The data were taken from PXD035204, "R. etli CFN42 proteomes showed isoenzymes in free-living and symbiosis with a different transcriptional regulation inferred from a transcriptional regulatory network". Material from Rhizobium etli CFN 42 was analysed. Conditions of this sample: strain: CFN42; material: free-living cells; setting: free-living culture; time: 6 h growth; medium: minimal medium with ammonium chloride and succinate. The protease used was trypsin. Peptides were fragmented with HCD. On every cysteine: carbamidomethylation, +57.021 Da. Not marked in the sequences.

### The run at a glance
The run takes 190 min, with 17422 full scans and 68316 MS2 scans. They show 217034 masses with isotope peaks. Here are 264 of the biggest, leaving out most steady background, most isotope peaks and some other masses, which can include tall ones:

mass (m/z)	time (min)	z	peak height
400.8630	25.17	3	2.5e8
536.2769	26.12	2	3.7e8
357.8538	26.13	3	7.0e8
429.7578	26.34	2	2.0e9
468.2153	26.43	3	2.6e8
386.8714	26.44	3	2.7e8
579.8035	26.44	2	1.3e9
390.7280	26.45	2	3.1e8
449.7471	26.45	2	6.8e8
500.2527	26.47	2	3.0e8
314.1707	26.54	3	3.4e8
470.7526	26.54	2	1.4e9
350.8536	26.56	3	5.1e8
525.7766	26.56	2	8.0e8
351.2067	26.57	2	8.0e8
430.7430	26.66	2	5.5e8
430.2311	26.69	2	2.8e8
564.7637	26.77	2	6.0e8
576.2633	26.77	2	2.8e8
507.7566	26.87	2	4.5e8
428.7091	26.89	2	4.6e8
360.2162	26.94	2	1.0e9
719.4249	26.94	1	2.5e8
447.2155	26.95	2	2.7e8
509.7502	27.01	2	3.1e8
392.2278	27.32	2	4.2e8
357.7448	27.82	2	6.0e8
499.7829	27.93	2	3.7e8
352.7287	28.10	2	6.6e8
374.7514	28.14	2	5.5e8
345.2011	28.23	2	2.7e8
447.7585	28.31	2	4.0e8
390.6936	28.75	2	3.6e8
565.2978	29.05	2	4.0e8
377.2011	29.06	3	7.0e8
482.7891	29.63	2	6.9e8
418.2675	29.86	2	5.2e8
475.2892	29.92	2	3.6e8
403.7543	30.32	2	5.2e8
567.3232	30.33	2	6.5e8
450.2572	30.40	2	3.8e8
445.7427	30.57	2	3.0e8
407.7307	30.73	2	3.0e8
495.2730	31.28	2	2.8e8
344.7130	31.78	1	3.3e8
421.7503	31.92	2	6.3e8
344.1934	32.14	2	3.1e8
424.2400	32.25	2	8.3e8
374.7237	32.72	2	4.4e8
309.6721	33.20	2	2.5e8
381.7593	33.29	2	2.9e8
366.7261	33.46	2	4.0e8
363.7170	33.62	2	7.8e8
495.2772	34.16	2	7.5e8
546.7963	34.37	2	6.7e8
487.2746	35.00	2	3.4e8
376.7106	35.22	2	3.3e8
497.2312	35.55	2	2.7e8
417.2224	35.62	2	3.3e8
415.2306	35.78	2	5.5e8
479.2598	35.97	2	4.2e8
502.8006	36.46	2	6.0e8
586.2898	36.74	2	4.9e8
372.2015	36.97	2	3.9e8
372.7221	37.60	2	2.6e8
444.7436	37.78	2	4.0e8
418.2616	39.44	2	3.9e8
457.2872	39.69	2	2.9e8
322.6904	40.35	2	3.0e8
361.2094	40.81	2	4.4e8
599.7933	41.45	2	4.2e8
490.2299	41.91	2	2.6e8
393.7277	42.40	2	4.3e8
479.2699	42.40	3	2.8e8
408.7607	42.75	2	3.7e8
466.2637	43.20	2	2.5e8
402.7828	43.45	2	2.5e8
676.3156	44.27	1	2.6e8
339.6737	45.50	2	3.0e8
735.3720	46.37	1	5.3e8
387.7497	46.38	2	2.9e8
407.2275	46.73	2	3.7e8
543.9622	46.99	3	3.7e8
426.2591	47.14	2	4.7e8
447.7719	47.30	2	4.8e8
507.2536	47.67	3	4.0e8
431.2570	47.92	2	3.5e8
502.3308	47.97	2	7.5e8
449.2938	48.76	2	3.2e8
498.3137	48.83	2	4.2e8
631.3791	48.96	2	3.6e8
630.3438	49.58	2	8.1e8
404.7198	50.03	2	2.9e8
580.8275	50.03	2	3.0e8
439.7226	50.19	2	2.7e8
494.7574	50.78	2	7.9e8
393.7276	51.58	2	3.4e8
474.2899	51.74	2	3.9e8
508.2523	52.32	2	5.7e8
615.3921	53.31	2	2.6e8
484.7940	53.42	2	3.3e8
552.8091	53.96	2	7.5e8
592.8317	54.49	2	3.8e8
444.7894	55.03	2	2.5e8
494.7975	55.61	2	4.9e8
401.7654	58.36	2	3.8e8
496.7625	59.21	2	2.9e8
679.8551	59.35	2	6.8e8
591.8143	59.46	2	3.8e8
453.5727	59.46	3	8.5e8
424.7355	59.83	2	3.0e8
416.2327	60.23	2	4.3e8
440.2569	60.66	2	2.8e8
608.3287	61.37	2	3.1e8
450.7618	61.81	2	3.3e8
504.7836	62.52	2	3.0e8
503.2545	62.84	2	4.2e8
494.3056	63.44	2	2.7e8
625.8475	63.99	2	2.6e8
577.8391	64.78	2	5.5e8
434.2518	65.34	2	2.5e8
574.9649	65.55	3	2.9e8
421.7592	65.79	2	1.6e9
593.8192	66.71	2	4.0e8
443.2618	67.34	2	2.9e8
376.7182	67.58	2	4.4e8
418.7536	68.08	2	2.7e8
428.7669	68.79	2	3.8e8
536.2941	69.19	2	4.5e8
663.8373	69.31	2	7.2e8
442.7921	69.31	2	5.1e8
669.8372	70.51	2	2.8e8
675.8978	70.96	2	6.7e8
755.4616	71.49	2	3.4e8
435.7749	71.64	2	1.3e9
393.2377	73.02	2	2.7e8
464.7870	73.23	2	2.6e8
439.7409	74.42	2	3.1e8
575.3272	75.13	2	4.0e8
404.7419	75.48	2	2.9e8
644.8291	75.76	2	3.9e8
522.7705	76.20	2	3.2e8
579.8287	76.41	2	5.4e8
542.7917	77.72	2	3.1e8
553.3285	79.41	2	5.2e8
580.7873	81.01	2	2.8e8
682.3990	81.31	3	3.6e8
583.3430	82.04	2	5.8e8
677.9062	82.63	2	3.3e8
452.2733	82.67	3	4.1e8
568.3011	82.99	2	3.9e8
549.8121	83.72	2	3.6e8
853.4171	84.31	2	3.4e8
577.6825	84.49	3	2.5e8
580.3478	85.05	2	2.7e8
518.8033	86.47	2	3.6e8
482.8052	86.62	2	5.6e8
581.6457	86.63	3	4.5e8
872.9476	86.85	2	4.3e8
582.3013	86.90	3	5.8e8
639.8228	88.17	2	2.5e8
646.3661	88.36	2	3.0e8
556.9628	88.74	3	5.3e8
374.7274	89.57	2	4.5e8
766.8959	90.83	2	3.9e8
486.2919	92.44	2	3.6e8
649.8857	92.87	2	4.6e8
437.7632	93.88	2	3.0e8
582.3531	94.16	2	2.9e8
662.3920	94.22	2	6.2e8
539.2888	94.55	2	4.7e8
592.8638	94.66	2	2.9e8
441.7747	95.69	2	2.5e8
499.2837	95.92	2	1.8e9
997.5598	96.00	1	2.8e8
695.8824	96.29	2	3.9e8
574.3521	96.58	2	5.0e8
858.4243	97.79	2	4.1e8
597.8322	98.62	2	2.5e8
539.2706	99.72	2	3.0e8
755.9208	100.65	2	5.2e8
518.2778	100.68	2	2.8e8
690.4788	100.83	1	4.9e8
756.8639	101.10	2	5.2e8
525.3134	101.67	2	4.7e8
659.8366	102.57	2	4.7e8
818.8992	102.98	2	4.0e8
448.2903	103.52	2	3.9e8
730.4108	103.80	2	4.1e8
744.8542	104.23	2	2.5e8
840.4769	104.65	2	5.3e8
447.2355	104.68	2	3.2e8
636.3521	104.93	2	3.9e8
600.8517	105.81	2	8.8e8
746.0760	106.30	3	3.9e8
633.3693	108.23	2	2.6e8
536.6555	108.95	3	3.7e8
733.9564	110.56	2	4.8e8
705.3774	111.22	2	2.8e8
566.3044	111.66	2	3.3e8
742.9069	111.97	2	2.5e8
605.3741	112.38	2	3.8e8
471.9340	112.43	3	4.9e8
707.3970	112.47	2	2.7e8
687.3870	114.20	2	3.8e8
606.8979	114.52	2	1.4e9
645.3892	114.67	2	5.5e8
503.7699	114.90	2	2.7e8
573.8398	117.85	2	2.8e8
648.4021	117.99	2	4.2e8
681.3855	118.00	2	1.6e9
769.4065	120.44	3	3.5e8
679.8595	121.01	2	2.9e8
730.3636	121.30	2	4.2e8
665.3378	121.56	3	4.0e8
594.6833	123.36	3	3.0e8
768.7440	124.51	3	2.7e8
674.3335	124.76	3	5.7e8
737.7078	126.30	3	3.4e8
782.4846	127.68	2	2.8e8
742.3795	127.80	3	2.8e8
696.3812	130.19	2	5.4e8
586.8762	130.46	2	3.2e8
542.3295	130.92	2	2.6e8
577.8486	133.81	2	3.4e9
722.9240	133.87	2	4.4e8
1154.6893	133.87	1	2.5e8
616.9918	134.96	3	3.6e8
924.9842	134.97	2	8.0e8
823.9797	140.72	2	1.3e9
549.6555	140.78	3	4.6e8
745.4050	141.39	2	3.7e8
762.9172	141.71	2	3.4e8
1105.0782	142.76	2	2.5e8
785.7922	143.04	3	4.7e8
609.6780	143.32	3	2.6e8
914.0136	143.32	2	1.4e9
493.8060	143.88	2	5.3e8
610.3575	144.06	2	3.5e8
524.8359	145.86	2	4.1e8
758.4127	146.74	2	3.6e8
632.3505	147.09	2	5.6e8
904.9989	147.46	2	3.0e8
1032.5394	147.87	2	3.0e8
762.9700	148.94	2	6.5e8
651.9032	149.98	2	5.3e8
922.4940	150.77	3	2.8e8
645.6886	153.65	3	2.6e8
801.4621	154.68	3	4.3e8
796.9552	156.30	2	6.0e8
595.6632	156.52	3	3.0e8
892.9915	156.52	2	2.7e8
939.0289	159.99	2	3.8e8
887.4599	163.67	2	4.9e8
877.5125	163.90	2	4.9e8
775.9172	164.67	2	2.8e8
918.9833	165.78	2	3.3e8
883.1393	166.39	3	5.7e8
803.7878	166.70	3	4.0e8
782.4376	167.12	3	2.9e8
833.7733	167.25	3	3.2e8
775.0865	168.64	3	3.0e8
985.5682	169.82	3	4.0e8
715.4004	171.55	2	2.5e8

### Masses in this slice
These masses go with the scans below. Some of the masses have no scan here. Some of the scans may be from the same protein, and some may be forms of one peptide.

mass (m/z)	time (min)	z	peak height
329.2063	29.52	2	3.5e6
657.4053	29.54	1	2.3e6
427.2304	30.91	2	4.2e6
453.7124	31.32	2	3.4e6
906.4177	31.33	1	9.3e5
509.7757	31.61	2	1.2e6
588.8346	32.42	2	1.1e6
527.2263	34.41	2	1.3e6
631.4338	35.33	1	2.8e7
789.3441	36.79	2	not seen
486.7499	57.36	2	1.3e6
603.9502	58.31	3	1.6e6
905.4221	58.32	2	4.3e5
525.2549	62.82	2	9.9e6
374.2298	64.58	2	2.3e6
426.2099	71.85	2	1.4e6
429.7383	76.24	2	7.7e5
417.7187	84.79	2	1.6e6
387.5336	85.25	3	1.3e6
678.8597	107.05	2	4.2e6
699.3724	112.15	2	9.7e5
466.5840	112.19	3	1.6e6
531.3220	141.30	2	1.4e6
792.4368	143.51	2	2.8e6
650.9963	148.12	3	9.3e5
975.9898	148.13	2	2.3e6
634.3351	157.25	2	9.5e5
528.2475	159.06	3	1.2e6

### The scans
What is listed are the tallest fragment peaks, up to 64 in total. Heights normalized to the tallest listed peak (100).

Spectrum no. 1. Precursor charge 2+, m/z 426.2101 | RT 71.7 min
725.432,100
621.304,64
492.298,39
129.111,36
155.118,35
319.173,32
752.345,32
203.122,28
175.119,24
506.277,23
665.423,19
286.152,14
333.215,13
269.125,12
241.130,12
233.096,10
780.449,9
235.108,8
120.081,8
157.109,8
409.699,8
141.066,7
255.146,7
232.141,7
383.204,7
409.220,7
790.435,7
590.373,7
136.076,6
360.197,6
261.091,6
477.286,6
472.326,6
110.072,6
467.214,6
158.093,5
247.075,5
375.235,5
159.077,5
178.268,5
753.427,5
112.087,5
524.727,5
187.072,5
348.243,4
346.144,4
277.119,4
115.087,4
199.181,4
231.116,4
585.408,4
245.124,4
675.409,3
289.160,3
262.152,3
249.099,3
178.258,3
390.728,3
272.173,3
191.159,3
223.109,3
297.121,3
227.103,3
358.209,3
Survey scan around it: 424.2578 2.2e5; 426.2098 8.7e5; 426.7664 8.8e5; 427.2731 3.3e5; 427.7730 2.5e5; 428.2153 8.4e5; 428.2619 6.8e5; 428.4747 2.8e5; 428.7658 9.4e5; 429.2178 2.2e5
Best match: VMDMLSR, 99%
Explained peaks:
- 175.12: y1 +R
- 262.15: y2 +S
- 375.24: y3 +L
- 506.28: y4 +M
- 621.30: y5 +D
- 752.35: y6 +M
- 231.12: b2 +VM
- 346.14: b3 +D
- 157.11: y1-H2O
- 158.09: y1-NH3
- 245.12: y2-NH3
- 358.21: y3-NH3
- 203.12: a2
- 112.09: immonium R-NH3

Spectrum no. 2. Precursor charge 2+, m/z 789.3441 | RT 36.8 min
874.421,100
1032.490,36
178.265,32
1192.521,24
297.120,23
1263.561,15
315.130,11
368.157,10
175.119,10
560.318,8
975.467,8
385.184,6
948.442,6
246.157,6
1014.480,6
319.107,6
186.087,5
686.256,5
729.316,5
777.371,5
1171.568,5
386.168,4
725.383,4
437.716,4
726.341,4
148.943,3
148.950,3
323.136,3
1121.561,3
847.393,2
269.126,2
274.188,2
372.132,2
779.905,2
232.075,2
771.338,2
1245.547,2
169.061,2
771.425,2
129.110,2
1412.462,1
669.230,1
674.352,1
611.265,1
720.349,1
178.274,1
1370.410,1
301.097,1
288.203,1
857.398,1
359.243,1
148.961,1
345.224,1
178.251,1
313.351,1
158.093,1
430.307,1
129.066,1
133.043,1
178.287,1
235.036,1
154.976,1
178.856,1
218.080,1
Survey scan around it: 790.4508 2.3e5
Best match: EGQACGTPGCGGTVAR, 99%
Explained peaks:
- 175.12: y1 +R
- 246.16: y2 +A
- 345.22: y3 +V
- 560.32: y6 +GGT
- 720.35: y7 +C
- 777.37: y8 +G
- 874.42: y9 +P
- 437.72: y9^2+
- 975.47: y10 +T
- 1032.49: y11 +G
- 1192.52: y12 +C
- 1263.56: y13 +A
- 315.13: b3 +EGQ
- 386.17: b4 +A
- 158.09: y1-NH3
- 857.40: y9-NH3
- 1014.48: y11-H2O
- 1245.55: y13-H2O
- 169.06: b2-H2O
- 297.12: b3-H2O
- 368.16: b4-H2O
- 686.26: b7-H2O
- 186.09: int GQ
- 232.08: int AC
- 301.10: int CGT-H2O
- 319.11: int CGT
- 372.13: int PGCG
- 133.04: immonium C(cam)

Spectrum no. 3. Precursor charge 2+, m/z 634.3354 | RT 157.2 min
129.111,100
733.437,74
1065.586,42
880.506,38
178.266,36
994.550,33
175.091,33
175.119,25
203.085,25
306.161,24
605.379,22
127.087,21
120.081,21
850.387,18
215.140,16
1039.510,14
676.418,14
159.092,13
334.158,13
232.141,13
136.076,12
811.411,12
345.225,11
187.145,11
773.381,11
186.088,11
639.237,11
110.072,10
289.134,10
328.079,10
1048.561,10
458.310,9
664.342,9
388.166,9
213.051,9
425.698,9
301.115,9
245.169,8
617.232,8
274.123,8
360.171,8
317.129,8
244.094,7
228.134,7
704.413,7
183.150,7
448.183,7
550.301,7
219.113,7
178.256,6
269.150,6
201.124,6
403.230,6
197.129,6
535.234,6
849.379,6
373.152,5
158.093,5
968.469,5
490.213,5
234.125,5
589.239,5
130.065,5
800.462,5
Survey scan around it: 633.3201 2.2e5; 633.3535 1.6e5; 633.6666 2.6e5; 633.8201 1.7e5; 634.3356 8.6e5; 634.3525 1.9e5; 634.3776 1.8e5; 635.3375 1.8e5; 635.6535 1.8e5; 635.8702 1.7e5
Best match: AMANFGAFILGR, 99%
Explained peaks:
- 175.12: y1 +R
- 232.14: y2 +G
- 345.23: y3 +L
- 458.31: y4 +I
- 605.38: y5 +F
- 676.42: y6 +A
- 733.44: y7 +G
- 880.51: y8 +F
- 994.55: y9 +N
- 1065.59: y10 +A
- 203.09: b2 +AM
- 274.12: b3 +A
- 388.17: b4 +N
- 535.23: b5 +F
- 158.09: y1-NH3
- 1048.56: y10-NH3
- 175.09: a2
- 360.17: a4
- 186.09: int AN
- 219.11: int AF
- 317.13: int MAN
- 120.08: immonium F

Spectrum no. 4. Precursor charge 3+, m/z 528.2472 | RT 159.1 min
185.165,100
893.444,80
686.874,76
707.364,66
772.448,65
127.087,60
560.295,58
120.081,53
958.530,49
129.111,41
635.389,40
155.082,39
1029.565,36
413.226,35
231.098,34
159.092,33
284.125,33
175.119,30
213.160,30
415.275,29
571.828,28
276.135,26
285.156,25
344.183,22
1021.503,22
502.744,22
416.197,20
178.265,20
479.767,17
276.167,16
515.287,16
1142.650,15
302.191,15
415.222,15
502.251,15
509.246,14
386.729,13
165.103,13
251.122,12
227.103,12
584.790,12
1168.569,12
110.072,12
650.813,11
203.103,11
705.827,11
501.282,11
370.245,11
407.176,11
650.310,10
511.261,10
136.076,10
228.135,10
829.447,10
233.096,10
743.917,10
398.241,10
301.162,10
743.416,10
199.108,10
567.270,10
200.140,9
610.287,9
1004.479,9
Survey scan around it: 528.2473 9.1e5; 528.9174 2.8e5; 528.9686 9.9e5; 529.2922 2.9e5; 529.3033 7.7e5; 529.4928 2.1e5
Best match: GPEMFQWFFHTR, 99%
Explained peaks:
- 175.12: y1 +R
- 276.17: y2 +T
- 413.23: y3 +H
- 560.30: y4 +F
- 707.36: y5 +F
- 893.44: y6 +W
- 1021.50: y7 +Q
- 1168.57: y8 +F
- 584.79: y8^2+
- 650.31: y9^2+ +M
- 155.08: b2 +GP
- 284.13: b3 +E
- 1004.48: y7-NH3
- 502.25: y7-H2O^2+
- 502.74: y7-NH3^2+
- 705.83: y10-H2O^2+
- 127.09: a2
- 199.11: int PE-CO
- 227.10: int PE
- 276.14: int FQ
- 407.18: int MFQ
- 110.07: immonium H
- 120.08: immonium F
- 159.09: immonium W
- 650.81: y9^2+ iso1
Likely interfering peptide: VITELAWHSLFIR (3+), giving b2 213.16, y5 635.39, y6 772.45, y7 958.53, y8 1029.57, y9 1142.65

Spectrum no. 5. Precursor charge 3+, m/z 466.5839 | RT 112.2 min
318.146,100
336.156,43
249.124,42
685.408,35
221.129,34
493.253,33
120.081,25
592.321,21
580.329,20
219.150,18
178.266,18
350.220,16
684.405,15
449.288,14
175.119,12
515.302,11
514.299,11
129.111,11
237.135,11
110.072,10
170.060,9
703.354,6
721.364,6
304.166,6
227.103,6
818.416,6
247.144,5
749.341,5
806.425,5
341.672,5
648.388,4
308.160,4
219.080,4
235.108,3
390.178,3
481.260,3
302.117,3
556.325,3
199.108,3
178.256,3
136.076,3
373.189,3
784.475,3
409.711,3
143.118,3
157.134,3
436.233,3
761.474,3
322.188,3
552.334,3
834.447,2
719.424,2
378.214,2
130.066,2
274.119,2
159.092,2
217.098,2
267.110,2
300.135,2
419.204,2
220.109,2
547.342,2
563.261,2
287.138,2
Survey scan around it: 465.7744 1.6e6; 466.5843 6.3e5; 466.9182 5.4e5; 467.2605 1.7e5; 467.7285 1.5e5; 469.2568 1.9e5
Best match: VHIVMPEVGNFR, 99%
Explained peaks:
- 175.12: y1 +R
- 322.19: y2 +F
- 436.23: y3 +N
- 493.25: y4 +G
- 592.32: y5 +V
- 721.36: y6 +E
- 818.42: y7 +P
- 409.71: y7^2+
- 237.14: b2 +VH
- 350.22: b3 +I
- 449.29: b4 +V
- 580.33: b5 +M
- 806.43: b7 +PE
- 419.20: y3-NH3
- 703.35: y6-H2O
- 552.33: a5
- 481.26: int HIVM
- 110.07: immonium H
- 120.08: immonium F

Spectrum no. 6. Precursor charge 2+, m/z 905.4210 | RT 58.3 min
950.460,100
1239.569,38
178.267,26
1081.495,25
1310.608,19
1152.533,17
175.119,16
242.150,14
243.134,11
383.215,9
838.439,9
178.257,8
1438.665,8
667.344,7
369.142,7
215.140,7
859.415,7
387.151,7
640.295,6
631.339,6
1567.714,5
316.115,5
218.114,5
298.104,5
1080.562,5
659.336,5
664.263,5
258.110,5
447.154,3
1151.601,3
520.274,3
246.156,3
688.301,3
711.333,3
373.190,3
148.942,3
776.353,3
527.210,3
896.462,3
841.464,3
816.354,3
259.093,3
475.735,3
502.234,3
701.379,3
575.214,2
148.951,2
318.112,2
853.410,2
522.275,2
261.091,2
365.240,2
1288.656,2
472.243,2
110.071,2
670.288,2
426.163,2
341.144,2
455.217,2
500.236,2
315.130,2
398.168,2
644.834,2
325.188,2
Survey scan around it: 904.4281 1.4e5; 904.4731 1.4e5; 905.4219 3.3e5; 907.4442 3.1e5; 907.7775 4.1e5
Best match: IEEGAASAMPGEFHHAR, 99%
Explained peaks:
- 175.12: y1 +R
- 246.16: y2 +A
- 383.22: y3 +H
- 520.27: y4 +H
- 667.34: y5 +F
- 853.41: y7 +GE
- 950.46: y8 +P
- 475.74: y8^2+
- 1081.50: y9 +M
- 1152.53: y10 +A
- 1239.57: y11 +S
- 1310.61: y12 +A
- 1438.67: y14 +GA
- 1567.71: y15 +E
- 243.13: b2 +IE
- 500.24: b5 +EGA
- 640.30: b7-H2O
- 711.33: b8-H2O
- 215.14: a2
- 472.24: a5
- 258.11: int EGA
- 259.09: int EE
- 298.10: int EEG-H2O
- 316.12: int EEG
- 387.15: int EEGA
- 110.07: immonium H

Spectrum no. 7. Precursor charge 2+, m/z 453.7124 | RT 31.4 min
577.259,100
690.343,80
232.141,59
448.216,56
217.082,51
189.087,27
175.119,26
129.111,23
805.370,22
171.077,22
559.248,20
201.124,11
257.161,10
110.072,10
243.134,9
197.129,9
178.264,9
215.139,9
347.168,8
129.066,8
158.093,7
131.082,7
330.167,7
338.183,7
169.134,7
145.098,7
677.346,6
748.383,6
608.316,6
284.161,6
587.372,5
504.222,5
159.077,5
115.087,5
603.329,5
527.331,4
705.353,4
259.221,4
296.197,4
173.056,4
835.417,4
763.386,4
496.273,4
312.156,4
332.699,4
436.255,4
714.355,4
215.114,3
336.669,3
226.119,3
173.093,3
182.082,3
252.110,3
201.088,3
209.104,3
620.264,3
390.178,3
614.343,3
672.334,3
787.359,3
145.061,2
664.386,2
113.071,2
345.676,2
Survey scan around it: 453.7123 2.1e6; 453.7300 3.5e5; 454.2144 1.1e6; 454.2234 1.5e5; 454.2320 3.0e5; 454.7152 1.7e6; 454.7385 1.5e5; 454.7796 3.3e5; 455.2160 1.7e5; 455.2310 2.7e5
Best match: TDIETDGR, 99%
Explained peaks:
- 175.12: y1 +R
- 232.14: y2 +G
- 347.17: y3 +D
- 448.22: y4 +T
- 577.26: y5 +E
- 690.34: y6 +I
- 345.68: y6^2+
- 805.37: y7 +D
- 217.08: b2 +TD
- 330.17: b3 +I
- 158.09: y1-NH3
- 215.11: y2-NH3
- 559.25: y5-H2O
- 672.33: y6-H2O
- 336.67: y6-H2O^2+
- 787.36: y7-H2O
- 312.16: b3-H2O
- 189.09: a2
- 145.06: int DG-CO
- 173.06: int DG
- 215.14: int IE-CO
- 243.13: int IE

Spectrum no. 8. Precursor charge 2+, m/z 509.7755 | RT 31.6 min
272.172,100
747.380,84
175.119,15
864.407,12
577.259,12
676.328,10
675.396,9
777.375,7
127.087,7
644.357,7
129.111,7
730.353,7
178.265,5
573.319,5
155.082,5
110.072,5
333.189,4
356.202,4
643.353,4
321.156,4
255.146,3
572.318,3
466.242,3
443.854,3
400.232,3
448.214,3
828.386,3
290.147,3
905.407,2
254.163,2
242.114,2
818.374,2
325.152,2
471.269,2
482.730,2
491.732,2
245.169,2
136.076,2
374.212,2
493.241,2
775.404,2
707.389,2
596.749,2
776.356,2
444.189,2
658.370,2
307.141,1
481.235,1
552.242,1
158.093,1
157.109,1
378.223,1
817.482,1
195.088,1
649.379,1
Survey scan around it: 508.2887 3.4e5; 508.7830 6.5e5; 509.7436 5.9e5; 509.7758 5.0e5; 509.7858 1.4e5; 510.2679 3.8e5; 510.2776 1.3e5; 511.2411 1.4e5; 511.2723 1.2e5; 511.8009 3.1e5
Best match: RVVYNDPR, 65%
Explained peaks:
- 175.12: y1 +R
- 272.17: y2 +P
- 747.38: b6
- 157.11: y1-H2O
- 158.09: y1-NH3
- 254.16: y2-H2O
- 255.15: y2-NH3
- 242.11: y4-H2O^2+
- 730.35: b6-NH3
- 136.08: immonium Y
Likely interfering peptide: GPSTVEDASR (2+), giving b2 155.08, y3 333.19, y4 448.21, y5 577.26, y6 676.33, y7 777.38, y8 864.41

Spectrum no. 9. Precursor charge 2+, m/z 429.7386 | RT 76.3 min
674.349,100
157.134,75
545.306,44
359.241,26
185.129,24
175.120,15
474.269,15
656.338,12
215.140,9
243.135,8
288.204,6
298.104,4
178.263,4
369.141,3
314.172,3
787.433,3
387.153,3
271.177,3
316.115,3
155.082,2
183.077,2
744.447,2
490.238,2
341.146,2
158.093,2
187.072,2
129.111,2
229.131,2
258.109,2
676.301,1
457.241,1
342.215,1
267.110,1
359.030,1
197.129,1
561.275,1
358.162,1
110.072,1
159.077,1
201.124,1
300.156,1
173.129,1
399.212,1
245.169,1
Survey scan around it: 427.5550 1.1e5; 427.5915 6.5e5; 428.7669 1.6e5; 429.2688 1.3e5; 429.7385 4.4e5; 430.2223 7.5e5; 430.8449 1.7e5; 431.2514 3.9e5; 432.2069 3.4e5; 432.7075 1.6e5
Best match: ALEGEIAR, 98%
Explained peaks:
- 175.12: y1 +R
- 359.24: y3 +IA
- 545.31: y5 +GE
- 674.35: y6 +E
- 787.43: y7 +L
- 185.13: b2 +AL
- 314.17: b3 +E
- 158.09: y1-NH3
- 229.13: y2-NH3
- 342.22: y3-NH3
- 656.34: y6-H2O
- 157.13: a2
- 159.08: int EG-CO
- 187.07: int EG
- 215.14: int LE-CO
- 243.14: int LE
- 298.10: int EGE-H2O
- 300.16: int LEG
- 316.12: int EGE

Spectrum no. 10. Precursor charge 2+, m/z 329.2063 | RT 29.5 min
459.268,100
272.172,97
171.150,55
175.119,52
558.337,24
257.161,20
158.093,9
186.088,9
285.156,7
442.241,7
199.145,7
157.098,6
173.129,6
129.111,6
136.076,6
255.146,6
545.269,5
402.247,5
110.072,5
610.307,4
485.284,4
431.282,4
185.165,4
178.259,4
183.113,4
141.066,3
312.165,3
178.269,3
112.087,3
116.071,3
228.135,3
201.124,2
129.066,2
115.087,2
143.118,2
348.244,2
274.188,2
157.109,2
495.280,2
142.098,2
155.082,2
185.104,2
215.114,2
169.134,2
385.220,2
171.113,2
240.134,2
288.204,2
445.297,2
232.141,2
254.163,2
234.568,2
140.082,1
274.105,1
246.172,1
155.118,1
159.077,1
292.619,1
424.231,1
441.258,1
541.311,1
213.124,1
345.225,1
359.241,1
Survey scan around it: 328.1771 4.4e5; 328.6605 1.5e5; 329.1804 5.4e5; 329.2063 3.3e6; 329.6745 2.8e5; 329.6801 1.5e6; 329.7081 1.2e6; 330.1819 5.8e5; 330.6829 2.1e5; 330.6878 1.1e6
Best match: VVGGAVR, 98%
Explained peaks:
- 175.12: y1 +R
- 274.19: y2 +V
- 345.23: y3 +A
- 402.25: y4 +G
- 459.27: y5 +G
- 558.34: y6 +V
- 199.15: b2 +VV
- 157.11: y1-H2O
- 158.09: y1-NH3
- 257.16: y2-NH3
- 385.22: y4-NH3
- 442.24: y5-NH3
- 541.31: y6-NH3
- 171.15: a2
- 129.07: int GA
- 143.12: int AV-CO
- 157.10: int VG
- 171.11: int AV
- 186.09: int GGA
- 228.14: int GAV
- 285.16: int VGGA
- 112.09: immonium R-NH3

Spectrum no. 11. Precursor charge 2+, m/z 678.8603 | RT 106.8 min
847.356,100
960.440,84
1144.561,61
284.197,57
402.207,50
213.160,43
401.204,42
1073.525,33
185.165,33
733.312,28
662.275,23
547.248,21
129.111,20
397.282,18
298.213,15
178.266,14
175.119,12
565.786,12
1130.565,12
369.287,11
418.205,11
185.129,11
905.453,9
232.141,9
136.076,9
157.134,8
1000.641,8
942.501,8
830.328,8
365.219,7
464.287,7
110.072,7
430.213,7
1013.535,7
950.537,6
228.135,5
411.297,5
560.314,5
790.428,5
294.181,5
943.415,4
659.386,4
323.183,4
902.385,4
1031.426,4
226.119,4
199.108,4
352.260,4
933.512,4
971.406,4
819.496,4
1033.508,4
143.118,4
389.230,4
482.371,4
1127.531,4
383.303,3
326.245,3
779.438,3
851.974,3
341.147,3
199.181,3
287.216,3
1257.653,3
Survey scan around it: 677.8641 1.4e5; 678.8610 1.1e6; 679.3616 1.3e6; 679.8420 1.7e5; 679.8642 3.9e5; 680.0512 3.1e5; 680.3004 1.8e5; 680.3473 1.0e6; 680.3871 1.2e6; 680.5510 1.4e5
Best match: VLALLNADEGEGR, 99%
Explained peaks:
- 175.12: y1 +R
- 232.14: y2 +G
- 418.21: y4 +GE
- 547.25: y5 +E
- 662.28: y6 +D
- 733.31: y7 +A
- 847.36: y8 +N
- 960.44: y9 +L
- 1073.53: y10 +L
- 1144.56: y11 +A
- 1257.65: y12 +L
- 213.16: b2 +VL
- 284.20: b3 +A
- 397.28: b4 +L
- 830.33: y8-NH3
- 943.42: y9-NH3
- 1127.53: y11-NH3
- 185.17: a2
- 369.29: a4
- 157.13: int LA-CO
- 185.13: int LA
- 228.14: int LN
- 298.21: int LAL
- 411.30: int LALL

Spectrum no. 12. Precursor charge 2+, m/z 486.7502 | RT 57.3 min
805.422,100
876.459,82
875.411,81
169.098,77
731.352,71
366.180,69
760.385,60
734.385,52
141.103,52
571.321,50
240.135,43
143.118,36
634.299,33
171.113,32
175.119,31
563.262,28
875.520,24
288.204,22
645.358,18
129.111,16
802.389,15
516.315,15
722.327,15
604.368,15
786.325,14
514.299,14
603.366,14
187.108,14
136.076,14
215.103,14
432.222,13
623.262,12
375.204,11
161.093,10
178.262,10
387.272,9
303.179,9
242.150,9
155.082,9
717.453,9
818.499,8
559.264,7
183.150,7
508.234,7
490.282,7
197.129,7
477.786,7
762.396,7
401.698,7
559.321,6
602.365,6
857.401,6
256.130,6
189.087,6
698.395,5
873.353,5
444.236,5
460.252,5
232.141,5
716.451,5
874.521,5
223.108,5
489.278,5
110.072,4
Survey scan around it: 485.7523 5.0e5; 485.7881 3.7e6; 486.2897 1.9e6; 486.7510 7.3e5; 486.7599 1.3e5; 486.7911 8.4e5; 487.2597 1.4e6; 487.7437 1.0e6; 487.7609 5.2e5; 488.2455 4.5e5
Best match: GLAPAMEGAR, 99%
Explained peaks:
- 175.12: y1 +R
- 303.18: y3 +GA
- 432.22: y4 +E
- 563.26: y5 +M
- 634.30: y6 +A
- 731.35: y7 +P
- 366.18: y7^2+
- 802.39: y8 +A
- 401.70: y8^2+
- 171.11: b2 +GL
- 242.15: b3 +A
- 143.12: a2
- 240.14: int APA

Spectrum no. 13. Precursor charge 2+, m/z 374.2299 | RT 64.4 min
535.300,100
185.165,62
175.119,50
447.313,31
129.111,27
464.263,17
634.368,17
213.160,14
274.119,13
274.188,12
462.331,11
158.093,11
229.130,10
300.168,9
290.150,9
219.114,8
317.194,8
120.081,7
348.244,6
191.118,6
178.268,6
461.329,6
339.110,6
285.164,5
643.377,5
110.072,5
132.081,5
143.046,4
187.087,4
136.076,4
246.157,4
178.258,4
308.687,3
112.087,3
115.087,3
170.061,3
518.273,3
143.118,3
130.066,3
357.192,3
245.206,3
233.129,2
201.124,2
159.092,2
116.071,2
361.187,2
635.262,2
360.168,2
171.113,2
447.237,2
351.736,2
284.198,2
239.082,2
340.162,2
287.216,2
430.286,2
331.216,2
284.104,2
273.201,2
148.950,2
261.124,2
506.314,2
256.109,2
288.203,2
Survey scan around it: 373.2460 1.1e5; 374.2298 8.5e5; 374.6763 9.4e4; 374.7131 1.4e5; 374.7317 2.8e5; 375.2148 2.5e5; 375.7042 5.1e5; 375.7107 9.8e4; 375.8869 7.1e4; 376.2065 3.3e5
Best match: LVAFAAR, 99%
Explained peaks:
- 175.12: y1 +R
- 246.16: y2 +A
- 317.19: y3 +A
- 464.26: y4 +F
- 535.30: y5 +A
- 634.37: y6 +V
- 213.16: b2 +LV
- 284.20: b3 +A
- 158.09: y1-NH3
- 229.13: y2-NH3
- 300.17: y3-NH3
- 447.24: y4-NH3
- 518.27: y5-NH3
- 185.17: a2
- 143.12: int VA-CO
- 171.11: int VA
- 191.12: int AF-CO
- 219.11: int AF
- 290.15: int AFA
- 361.19: int AFAA
- 112.09: immonium R-NH3
- 120.08: immonium F

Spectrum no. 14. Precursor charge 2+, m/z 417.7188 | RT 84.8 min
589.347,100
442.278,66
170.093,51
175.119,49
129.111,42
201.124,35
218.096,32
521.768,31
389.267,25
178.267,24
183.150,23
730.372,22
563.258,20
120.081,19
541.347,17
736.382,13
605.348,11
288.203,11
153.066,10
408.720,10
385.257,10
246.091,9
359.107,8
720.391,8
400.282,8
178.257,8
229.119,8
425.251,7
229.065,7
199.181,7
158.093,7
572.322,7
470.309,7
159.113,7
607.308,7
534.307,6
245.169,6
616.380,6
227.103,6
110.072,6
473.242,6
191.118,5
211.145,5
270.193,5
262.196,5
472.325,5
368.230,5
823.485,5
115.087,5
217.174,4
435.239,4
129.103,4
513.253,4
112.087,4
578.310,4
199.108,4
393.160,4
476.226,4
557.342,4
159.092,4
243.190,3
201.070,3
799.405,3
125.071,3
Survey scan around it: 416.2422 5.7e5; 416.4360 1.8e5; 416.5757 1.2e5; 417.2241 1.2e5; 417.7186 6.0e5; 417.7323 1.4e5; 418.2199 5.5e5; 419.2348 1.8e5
Best match: NMFGPIR, 99%
Explained peaks:
- 175.12: y1 +R
- 288.20: y2 +I
- 385.26: y3 +P
- 442.28: y4 +G
- 589.35: y5 +F
- 720.39: y6 +M
- 246.09: b2 +NM
- 393.16: b3 +F
- 158.09: y1-NH3
- 270.19: y2-H2O
- 368.23: y3-NH3
- 425.25: y4-NH3
- 572.32: y5-NH3
- 229.07: b2-NH3
- 218.10: a2
- 183.15: int PI-CO
- 211.15: int PI
- 112.09: immonium R-NH3
- 120.08: immonium F

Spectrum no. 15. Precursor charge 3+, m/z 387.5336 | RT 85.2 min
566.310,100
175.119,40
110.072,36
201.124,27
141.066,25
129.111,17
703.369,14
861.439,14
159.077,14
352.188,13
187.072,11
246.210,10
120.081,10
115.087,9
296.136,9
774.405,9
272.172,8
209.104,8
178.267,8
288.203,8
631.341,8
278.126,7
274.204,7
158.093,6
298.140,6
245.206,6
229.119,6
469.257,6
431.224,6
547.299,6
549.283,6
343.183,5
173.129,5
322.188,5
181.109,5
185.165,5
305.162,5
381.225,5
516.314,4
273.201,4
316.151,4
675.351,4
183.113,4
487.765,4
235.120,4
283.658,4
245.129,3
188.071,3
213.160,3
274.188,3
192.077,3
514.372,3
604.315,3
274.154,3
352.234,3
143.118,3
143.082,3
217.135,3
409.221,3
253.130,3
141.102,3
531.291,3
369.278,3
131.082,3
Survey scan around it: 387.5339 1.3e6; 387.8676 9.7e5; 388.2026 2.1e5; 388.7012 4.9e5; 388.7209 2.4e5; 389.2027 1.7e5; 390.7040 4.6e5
Best match: ADLSAHPFFR, 99%
Explained peaks:
- 175.12: y1 +R
- 322.19: y2 +F
- 469.26: y3 +F
- 566.31: y4 +P
- 283.66: y4^2+
- 703.37: y5 +H
- 352.19: y5^2+
- 774.41: y6 +A
- 861.44: y7 +S
- 431.22: y7^2+
- 487.77: y8^2+ +L
- 187.07: b2 +AD
- 158.09: y1-NH3
- 305.16: y2-NH3
- 549.28: y4-NH3
- 159.08: a2
- 173.13: int LS-CO
- 181.11: int AH-CO
- 183.11: int LS-H2O
- 201.12: int LS
- 209.10: int AH
- 217.14: int PF-CO
- 229.12: int DL
- 235.12: int HP
- 245.13: int PF
- 278.13: int SAH-H2O
- 296.14: int SAH
- 298.14: int DLS-H2O
- 316.15: int DLS
- 409.22: int LSAH
- 110.07: immonium H
- 120.08: immonium F

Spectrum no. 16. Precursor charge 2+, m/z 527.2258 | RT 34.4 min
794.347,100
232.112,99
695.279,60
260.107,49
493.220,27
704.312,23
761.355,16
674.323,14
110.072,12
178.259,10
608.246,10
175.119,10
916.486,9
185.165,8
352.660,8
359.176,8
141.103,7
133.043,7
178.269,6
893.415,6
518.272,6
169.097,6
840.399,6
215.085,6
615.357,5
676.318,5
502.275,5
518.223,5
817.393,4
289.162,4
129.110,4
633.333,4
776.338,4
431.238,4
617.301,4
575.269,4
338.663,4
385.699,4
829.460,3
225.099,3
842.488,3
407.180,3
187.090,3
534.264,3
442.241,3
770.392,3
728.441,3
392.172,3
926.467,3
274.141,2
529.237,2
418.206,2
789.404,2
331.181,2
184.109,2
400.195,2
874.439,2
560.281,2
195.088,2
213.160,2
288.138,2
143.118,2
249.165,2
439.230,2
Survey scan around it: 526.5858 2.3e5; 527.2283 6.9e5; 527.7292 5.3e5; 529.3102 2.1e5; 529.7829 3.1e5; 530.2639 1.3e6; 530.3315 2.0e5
Best match: CVVSDTGCR, 99%
Explained peaks:
- 175.12: y1 +R
- 392.17: y3 +GC
- 493.22: y4 +T
- 608.25: y5 +D
- 695.28: y6 +S
- 794.35: y7 +V
- 893.42: y8 +V
- 260.11: b2 +CV
- 359.18: b3 +V
- 776.34: y7-H2O
- 133.04: a1
- 232.11: a2
- 331.18: a3
- 518.22: precursor-H2O^2+

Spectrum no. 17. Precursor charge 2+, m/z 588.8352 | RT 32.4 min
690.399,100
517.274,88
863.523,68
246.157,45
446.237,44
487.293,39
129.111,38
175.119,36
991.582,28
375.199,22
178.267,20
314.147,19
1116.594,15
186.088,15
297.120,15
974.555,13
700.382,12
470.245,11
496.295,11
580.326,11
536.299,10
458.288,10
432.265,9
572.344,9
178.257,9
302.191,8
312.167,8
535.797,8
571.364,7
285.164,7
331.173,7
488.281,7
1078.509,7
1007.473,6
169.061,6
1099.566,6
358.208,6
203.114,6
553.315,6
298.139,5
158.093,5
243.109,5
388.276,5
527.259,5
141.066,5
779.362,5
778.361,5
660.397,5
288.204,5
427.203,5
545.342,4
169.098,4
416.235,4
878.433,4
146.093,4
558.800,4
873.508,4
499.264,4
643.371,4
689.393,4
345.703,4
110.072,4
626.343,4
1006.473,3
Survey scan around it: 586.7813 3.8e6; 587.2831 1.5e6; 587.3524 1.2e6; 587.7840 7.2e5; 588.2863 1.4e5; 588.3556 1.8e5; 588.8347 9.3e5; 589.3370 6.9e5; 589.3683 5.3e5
Best match: RALYRAAEAR, 80%
Explained peaks:
- 175.12: y1 +R
- 246.16: y2 +A
- 375.20: y3 +E
- 446.24: y4 +A
- 517.27: y5 +A
- 660.40: b5
- 158.09: y1-NH3
- 499.26: y5-H2O
- 643.37: b5-NH3
- 580.33: precursor-NH3^2+

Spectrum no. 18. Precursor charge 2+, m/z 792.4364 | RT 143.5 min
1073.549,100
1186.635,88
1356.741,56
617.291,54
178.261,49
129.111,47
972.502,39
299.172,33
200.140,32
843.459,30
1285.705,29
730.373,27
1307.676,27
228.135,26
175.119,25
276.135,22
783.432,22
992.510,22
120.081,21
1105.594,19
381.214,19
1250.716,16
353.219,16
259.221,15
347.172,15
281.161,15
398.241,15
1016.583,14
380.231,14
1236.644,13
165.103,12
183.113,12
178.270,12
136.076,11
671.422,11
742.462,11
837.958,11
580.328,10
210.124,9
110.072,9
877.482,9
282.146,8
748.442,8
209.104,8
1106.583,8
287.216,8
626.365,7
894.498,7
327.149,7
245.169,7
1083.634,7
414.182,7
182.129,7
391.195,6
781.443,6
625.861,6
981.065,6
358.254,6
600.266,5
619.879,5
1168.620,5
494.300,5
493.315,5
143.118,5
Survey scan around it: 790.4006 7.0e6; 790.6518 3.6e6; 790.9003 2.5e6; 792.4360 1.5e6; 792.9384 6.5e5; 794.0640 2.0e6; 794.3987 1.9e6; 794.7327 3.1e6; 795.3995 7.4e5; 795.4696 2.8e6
Best match: QVAVLTEILPESER, 99%
Explained peaks:
- 175.12: y1 +R
- 391.20: y3 +SE
- 617.29: y5 +PE
- 730.37: y6 +L
- 843.46: y7 +I
- 972.50: y8 +E
- 1073.55: y9 +T
- 1186.64: y10 +L
- 1285.71: y11 +V
- 1356.74: y12 +A
- 228.14: b2 +QV
- 299.17: b3 +A
- 398.24: b4 +V
- 600.27: y5-NH3
- 1168.62: y10-H2O
- 210.12: b2-H2O
- 281.16: b3-H2O
- 282.15: b3-NH3
- 380.23: b4-H2O
- 381.21: b4-NH3
- 493.32: b5-H2O
- 494.30: b5-NH3
- 200.14: a2
- 783.43: precursor-H2O^2+

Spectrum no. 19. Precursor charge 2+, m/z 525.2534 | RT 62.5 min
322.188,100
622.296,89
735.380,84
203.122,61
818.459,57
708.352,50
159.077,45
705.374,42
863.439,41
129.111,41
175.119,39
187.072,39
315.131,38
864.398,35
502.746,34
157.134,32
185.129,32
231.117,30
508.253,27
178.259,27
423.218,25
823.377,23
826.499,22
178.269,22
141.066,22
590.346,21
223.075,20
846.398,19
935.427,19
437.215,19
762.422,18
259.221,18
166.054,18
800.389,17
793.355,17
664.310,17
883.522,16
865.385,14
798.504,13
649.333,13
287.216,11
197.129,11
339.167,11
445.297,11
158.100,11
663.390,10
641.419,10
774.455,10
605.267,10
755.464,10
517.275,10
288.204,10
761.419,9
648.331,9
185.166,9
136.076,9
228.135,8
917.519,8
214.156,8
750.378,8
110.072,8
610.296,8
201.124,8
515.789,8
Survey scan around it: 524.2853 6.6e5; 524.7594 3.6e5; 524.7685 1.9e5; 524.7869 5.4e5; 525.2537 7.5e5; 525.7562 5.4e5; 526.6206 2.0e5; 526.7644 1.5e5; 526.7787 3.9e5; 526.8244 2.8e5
Best match: GEQLNADFR, 99%
Explained peaks:
- 175.12: y1 +R
- 322.19: y2 +F
- 437.22: y3 +D
- 508.25: y4 +A
- 622.30: y5 +N
- 735.38: y6 +L
- 863.44: y7 +Q
- 187.07: b2 +GE
- 315.13: b3 +Q
- 605.27: y5-NH3
- 423.22: y7-H2O^2+
- 159.08: a2

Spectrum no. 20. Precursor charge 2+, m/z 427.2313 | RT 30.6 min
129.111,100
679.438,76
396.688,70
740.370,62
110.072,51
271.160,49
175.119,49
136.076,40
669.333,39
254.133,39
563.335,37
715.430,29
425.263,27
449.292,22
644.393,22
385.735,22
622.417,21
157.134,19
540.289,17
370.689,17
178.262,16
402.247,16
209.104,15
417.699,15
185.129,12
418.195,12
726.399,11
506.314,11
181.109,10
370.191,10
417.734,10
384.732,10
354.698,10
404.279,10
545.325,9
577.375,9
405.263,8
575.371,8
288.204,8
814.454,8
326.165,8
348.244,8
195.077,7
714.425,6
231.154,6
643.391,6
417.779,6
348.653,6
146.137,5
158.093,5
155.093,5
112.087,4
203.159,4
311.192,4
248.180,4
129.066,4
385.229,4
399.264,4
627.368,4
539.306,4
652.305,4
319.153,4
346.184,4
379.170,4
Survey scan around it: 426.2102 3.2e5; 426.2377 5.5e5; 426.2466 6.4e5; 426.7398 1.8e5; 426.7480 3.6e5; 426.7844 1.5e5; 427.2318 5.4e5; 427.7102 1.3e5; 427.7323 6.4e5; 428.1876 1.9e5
Best match: IAEDHLR, 99%
Explained peaks:
- 175.12: y1 +R
- 288.20: y2 +L
- 425.26: y3 +H
- 540.29: y4 +D
- 669.33: y5 +E
- 740.37: y6 +A
- 370.69: y6^2+
- 185.13: b2 +IA
- 158.09: y1-NH3
- 652.31: y5-NH3
- 326.17: y5-H2O^2+
- 157.13: a2
- 110.07: immonium H
- 112.09: immonium R-NH3

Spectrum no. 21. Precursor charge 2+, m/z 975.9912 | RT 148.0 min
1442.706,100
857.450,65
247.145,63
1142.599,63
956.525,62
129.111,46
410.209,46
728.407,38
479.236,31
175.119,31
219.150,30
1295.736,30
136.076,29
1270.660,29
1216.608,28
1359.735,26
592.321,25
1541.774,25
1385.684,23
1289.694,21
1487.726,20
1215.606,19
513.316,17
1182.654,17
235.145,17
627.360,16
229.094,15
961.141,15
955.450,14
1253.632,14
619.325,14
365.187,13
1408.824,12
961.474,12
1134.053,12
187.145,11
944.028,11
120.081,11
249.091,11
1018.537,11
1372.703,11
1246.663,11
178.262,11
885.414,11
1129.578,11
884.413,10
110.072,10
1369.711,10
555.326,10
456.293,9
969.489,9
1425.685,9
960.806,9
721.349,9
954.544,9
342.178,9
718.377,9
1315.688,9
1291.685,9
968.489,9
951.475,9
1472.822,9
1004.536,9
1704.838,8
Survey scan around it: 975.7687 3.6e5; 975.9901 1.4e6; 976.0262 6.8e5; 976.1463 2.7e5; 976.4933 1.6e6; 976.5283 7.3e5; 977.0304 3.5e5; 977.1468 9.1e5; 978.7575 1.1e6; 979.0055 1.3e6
Best match: VFYVGDQWVETNGPIAR, 99%
Explained peaks:
- 175.12: y1 +R
- 456.29: y4 +PIA
- 513.32: y5 +G
- 627.36: y6 +N
- 728.41: y7 +T
- 857.45: y8 +E
- 956.53: y9 +V
- 1142.60: y10 +W
- 1270.66: y11 +Q
- 1385.68: y12 +D
- 1442.71: y13 +G
- 1541.77: y14 +V
- 1704.84: y15 +Y
- 247.15: b2 +VF
- 410.21: b3 +Y
- 1253.63: y11-NH3
- 1425.69: y13-NH3
- 219.15: a2
- 120.08: immonium F
- 136.08: immonium Y

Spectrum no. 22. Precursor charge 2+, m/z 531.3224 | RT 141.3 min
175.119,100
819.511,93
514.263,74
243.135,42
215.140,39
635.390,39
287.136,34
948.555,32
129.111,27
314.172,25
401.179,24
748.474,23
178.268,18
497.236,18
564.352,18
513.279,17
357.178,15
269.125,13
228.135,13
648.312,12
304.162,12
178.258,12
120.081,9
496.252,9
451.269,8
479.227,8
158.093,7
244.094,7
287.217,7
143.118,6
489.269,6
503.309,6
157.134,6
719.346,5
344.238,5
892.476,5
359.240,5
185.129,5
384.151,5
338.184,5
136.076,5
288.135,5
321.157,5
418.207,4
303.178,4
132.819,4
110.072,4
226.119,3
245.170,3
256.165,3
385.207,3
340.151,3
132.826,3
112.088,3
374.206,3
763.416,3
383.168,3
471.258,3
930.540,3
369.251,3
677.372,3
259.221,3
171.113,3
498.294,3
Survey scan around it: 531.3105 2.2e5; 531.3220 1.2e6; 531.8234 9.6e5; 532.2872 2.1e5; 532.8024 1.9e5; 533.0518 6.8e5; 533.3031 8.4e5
Best match: IEALALLYR, 99%
Explained peaks:
- 175.12: y1 +R
- 338.18: y2 +Y
- 451.27: y3 +L
- 564.35: y4 +L
- 635.39: y5 +A
- 748.47: y6 +L
- 819.51: y7 +A
- 948.56: y8 +E
- 243.14: b2 +IE
- 314.17: b3 +A
- 498.29: b5 +LA
- 158.09: y1-NH3
- 321.16: y2-NH3
- 930.54: y8-H2O
- 215.14: a2
- 157.13: int AL-CO
- 185.13: int AL
- 256.17: int ALA
- 369.25: int ALAL
- 385.21: int EALA
- 112.09: immonium R-NH3
- 136.08: immonium Y

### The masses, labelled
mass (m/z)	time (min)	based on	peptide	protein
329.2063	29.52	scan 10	VVGGAVR	Poly(A) polymerase domain-containing protein (A0AAN1BHH6)
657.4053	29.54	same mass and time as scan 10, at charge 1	VVGGAVR	Poly(A) polymerase domain-containing protein (A0AAN1BHH6)
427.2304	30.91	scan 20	IAEDHLR	Poly(A) polymerase domain-containing protein (A0AAN1BHH6)
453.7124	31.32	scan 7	TDIETDGR	Poly(A) polymerase domain-containing protein (A0AAN1BHH6)
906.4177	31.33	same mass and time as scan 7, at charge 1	TDIETDGR	Poly(A) polymerase domain-containing protein (A0AAN1BHH6)
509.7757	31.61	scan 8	RVVYNDPR (uncertain)	mutM, if the peptide is right
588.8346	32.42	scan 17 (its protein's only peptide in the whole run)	RALYRAAEAR (uncertain)	histidine kinase (A0A7W6VBS7), if the peptide is right (rests on one peptide)
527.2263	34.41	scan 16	CVVSDTGCR	histidine kinase (Q2KD32)
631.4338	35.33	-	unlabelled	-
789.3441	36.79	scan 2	EGQACGTPGCGGTVAR	mutM
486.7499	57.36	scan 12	GLAPAMEGAR	mutM
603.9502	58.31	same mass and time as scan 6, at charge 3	IEEGAASAMPGEFHHAR	mutM
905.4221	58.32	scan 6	IEEGAASAMPGEFHHAR	mutM
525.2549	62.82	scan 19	GEQLNADFR	Probable ferrichrome ABC transporter, substrate-binding protein (Q2K6T2)
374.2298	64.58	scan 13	LVAFAAR	histidine kinase (Q2KD32)
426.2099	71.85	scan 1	VMDMLSR	fliF
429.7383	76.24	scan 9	ALEGEIAR	fliF
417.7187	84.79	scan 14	NMFGPIR	Probable dihydrofolate reductase protein (Q2K733)
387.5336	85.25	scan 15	ADLSAHPFFR	mutM
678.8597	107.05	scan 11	VLALLNADEGEGR	Poly(A) polymerase domain-containing protein (A0AAN1BHH6)
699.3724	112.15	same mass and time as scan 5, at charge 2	VHIVMPEVGNFR	fliF
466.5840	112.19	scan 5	VHIVMPEVGNFR	fliF
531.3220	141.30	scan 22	IEALALLYR	histidine kinase (Q2KD32)
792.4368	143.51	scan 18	QVAVLTEILPESER	Poly(A) polymerase domain-containing protein (A0AAN1BHH6)
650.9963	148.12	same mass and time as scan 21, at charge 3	VFYVGDQWVETNGPIAR	Probable ferrichrome ABC transporter, substrate-binding protein (Q2K6T2)
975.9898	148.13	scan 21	VFYVGDQWVETNGPIAR	Probable ferrichrome ABC transporter, substrate-binding protein (Q2K6T2)
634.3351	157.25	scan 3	AMANFGAFILGR	Probable dihydrofolate reductase protein (Q2K733)
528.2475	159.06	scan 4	GPEMFQWFFHTR	Probable dihydrofolate reductase protein (Q2K733)

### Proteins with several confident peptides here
- Scans 1, 5 and 9: 3 peptides of Flagellar M-ring protein (fliF, Q2KCH4). These scans cover residues 133-140, 153-164 and 430-436 of its 563 residues.
- Scans 2, 6, 12 and 15: 4 peptides of Formamidopyrimidine-DNA glycosylase (mutM, Q2KDA9). These scans cover residues 13-22, 82-98, 137-146 and 265-280 of its 296 residues. Scan 8 may belong here too.
- Scans 3, 4 and 14: 3 peptides of Probable dihydrofolate reductase protein (RHE_CH02579, Q2K733). These scans cover residues 32-43 and 66-84 of its 213 residues.
- Scans 7, 10, 11, 18 and 20: 5 peptides of Poly(A) polymerase domain-containing protein (NXC12_CH03164, A0AAN1BHH6). These scans cover residues 18-37, 96-103, 160-166 and 227-240 of its 417 residues.
- Scans 13, 16 and 22: 3 peptides of histidine kinase (RHE_CH00432, Q2KD32). These scans cover residues 132-138, 199-207 and 287-295 of its 356 residues.
- Scans 19 and 21: 2 peptides of Probable ferrichrome ABC transporter, substrate-binding protein (RHE_CH02683, Q2K6T2). These scans cover residues 160-168 and 271-287 of its 322 residues.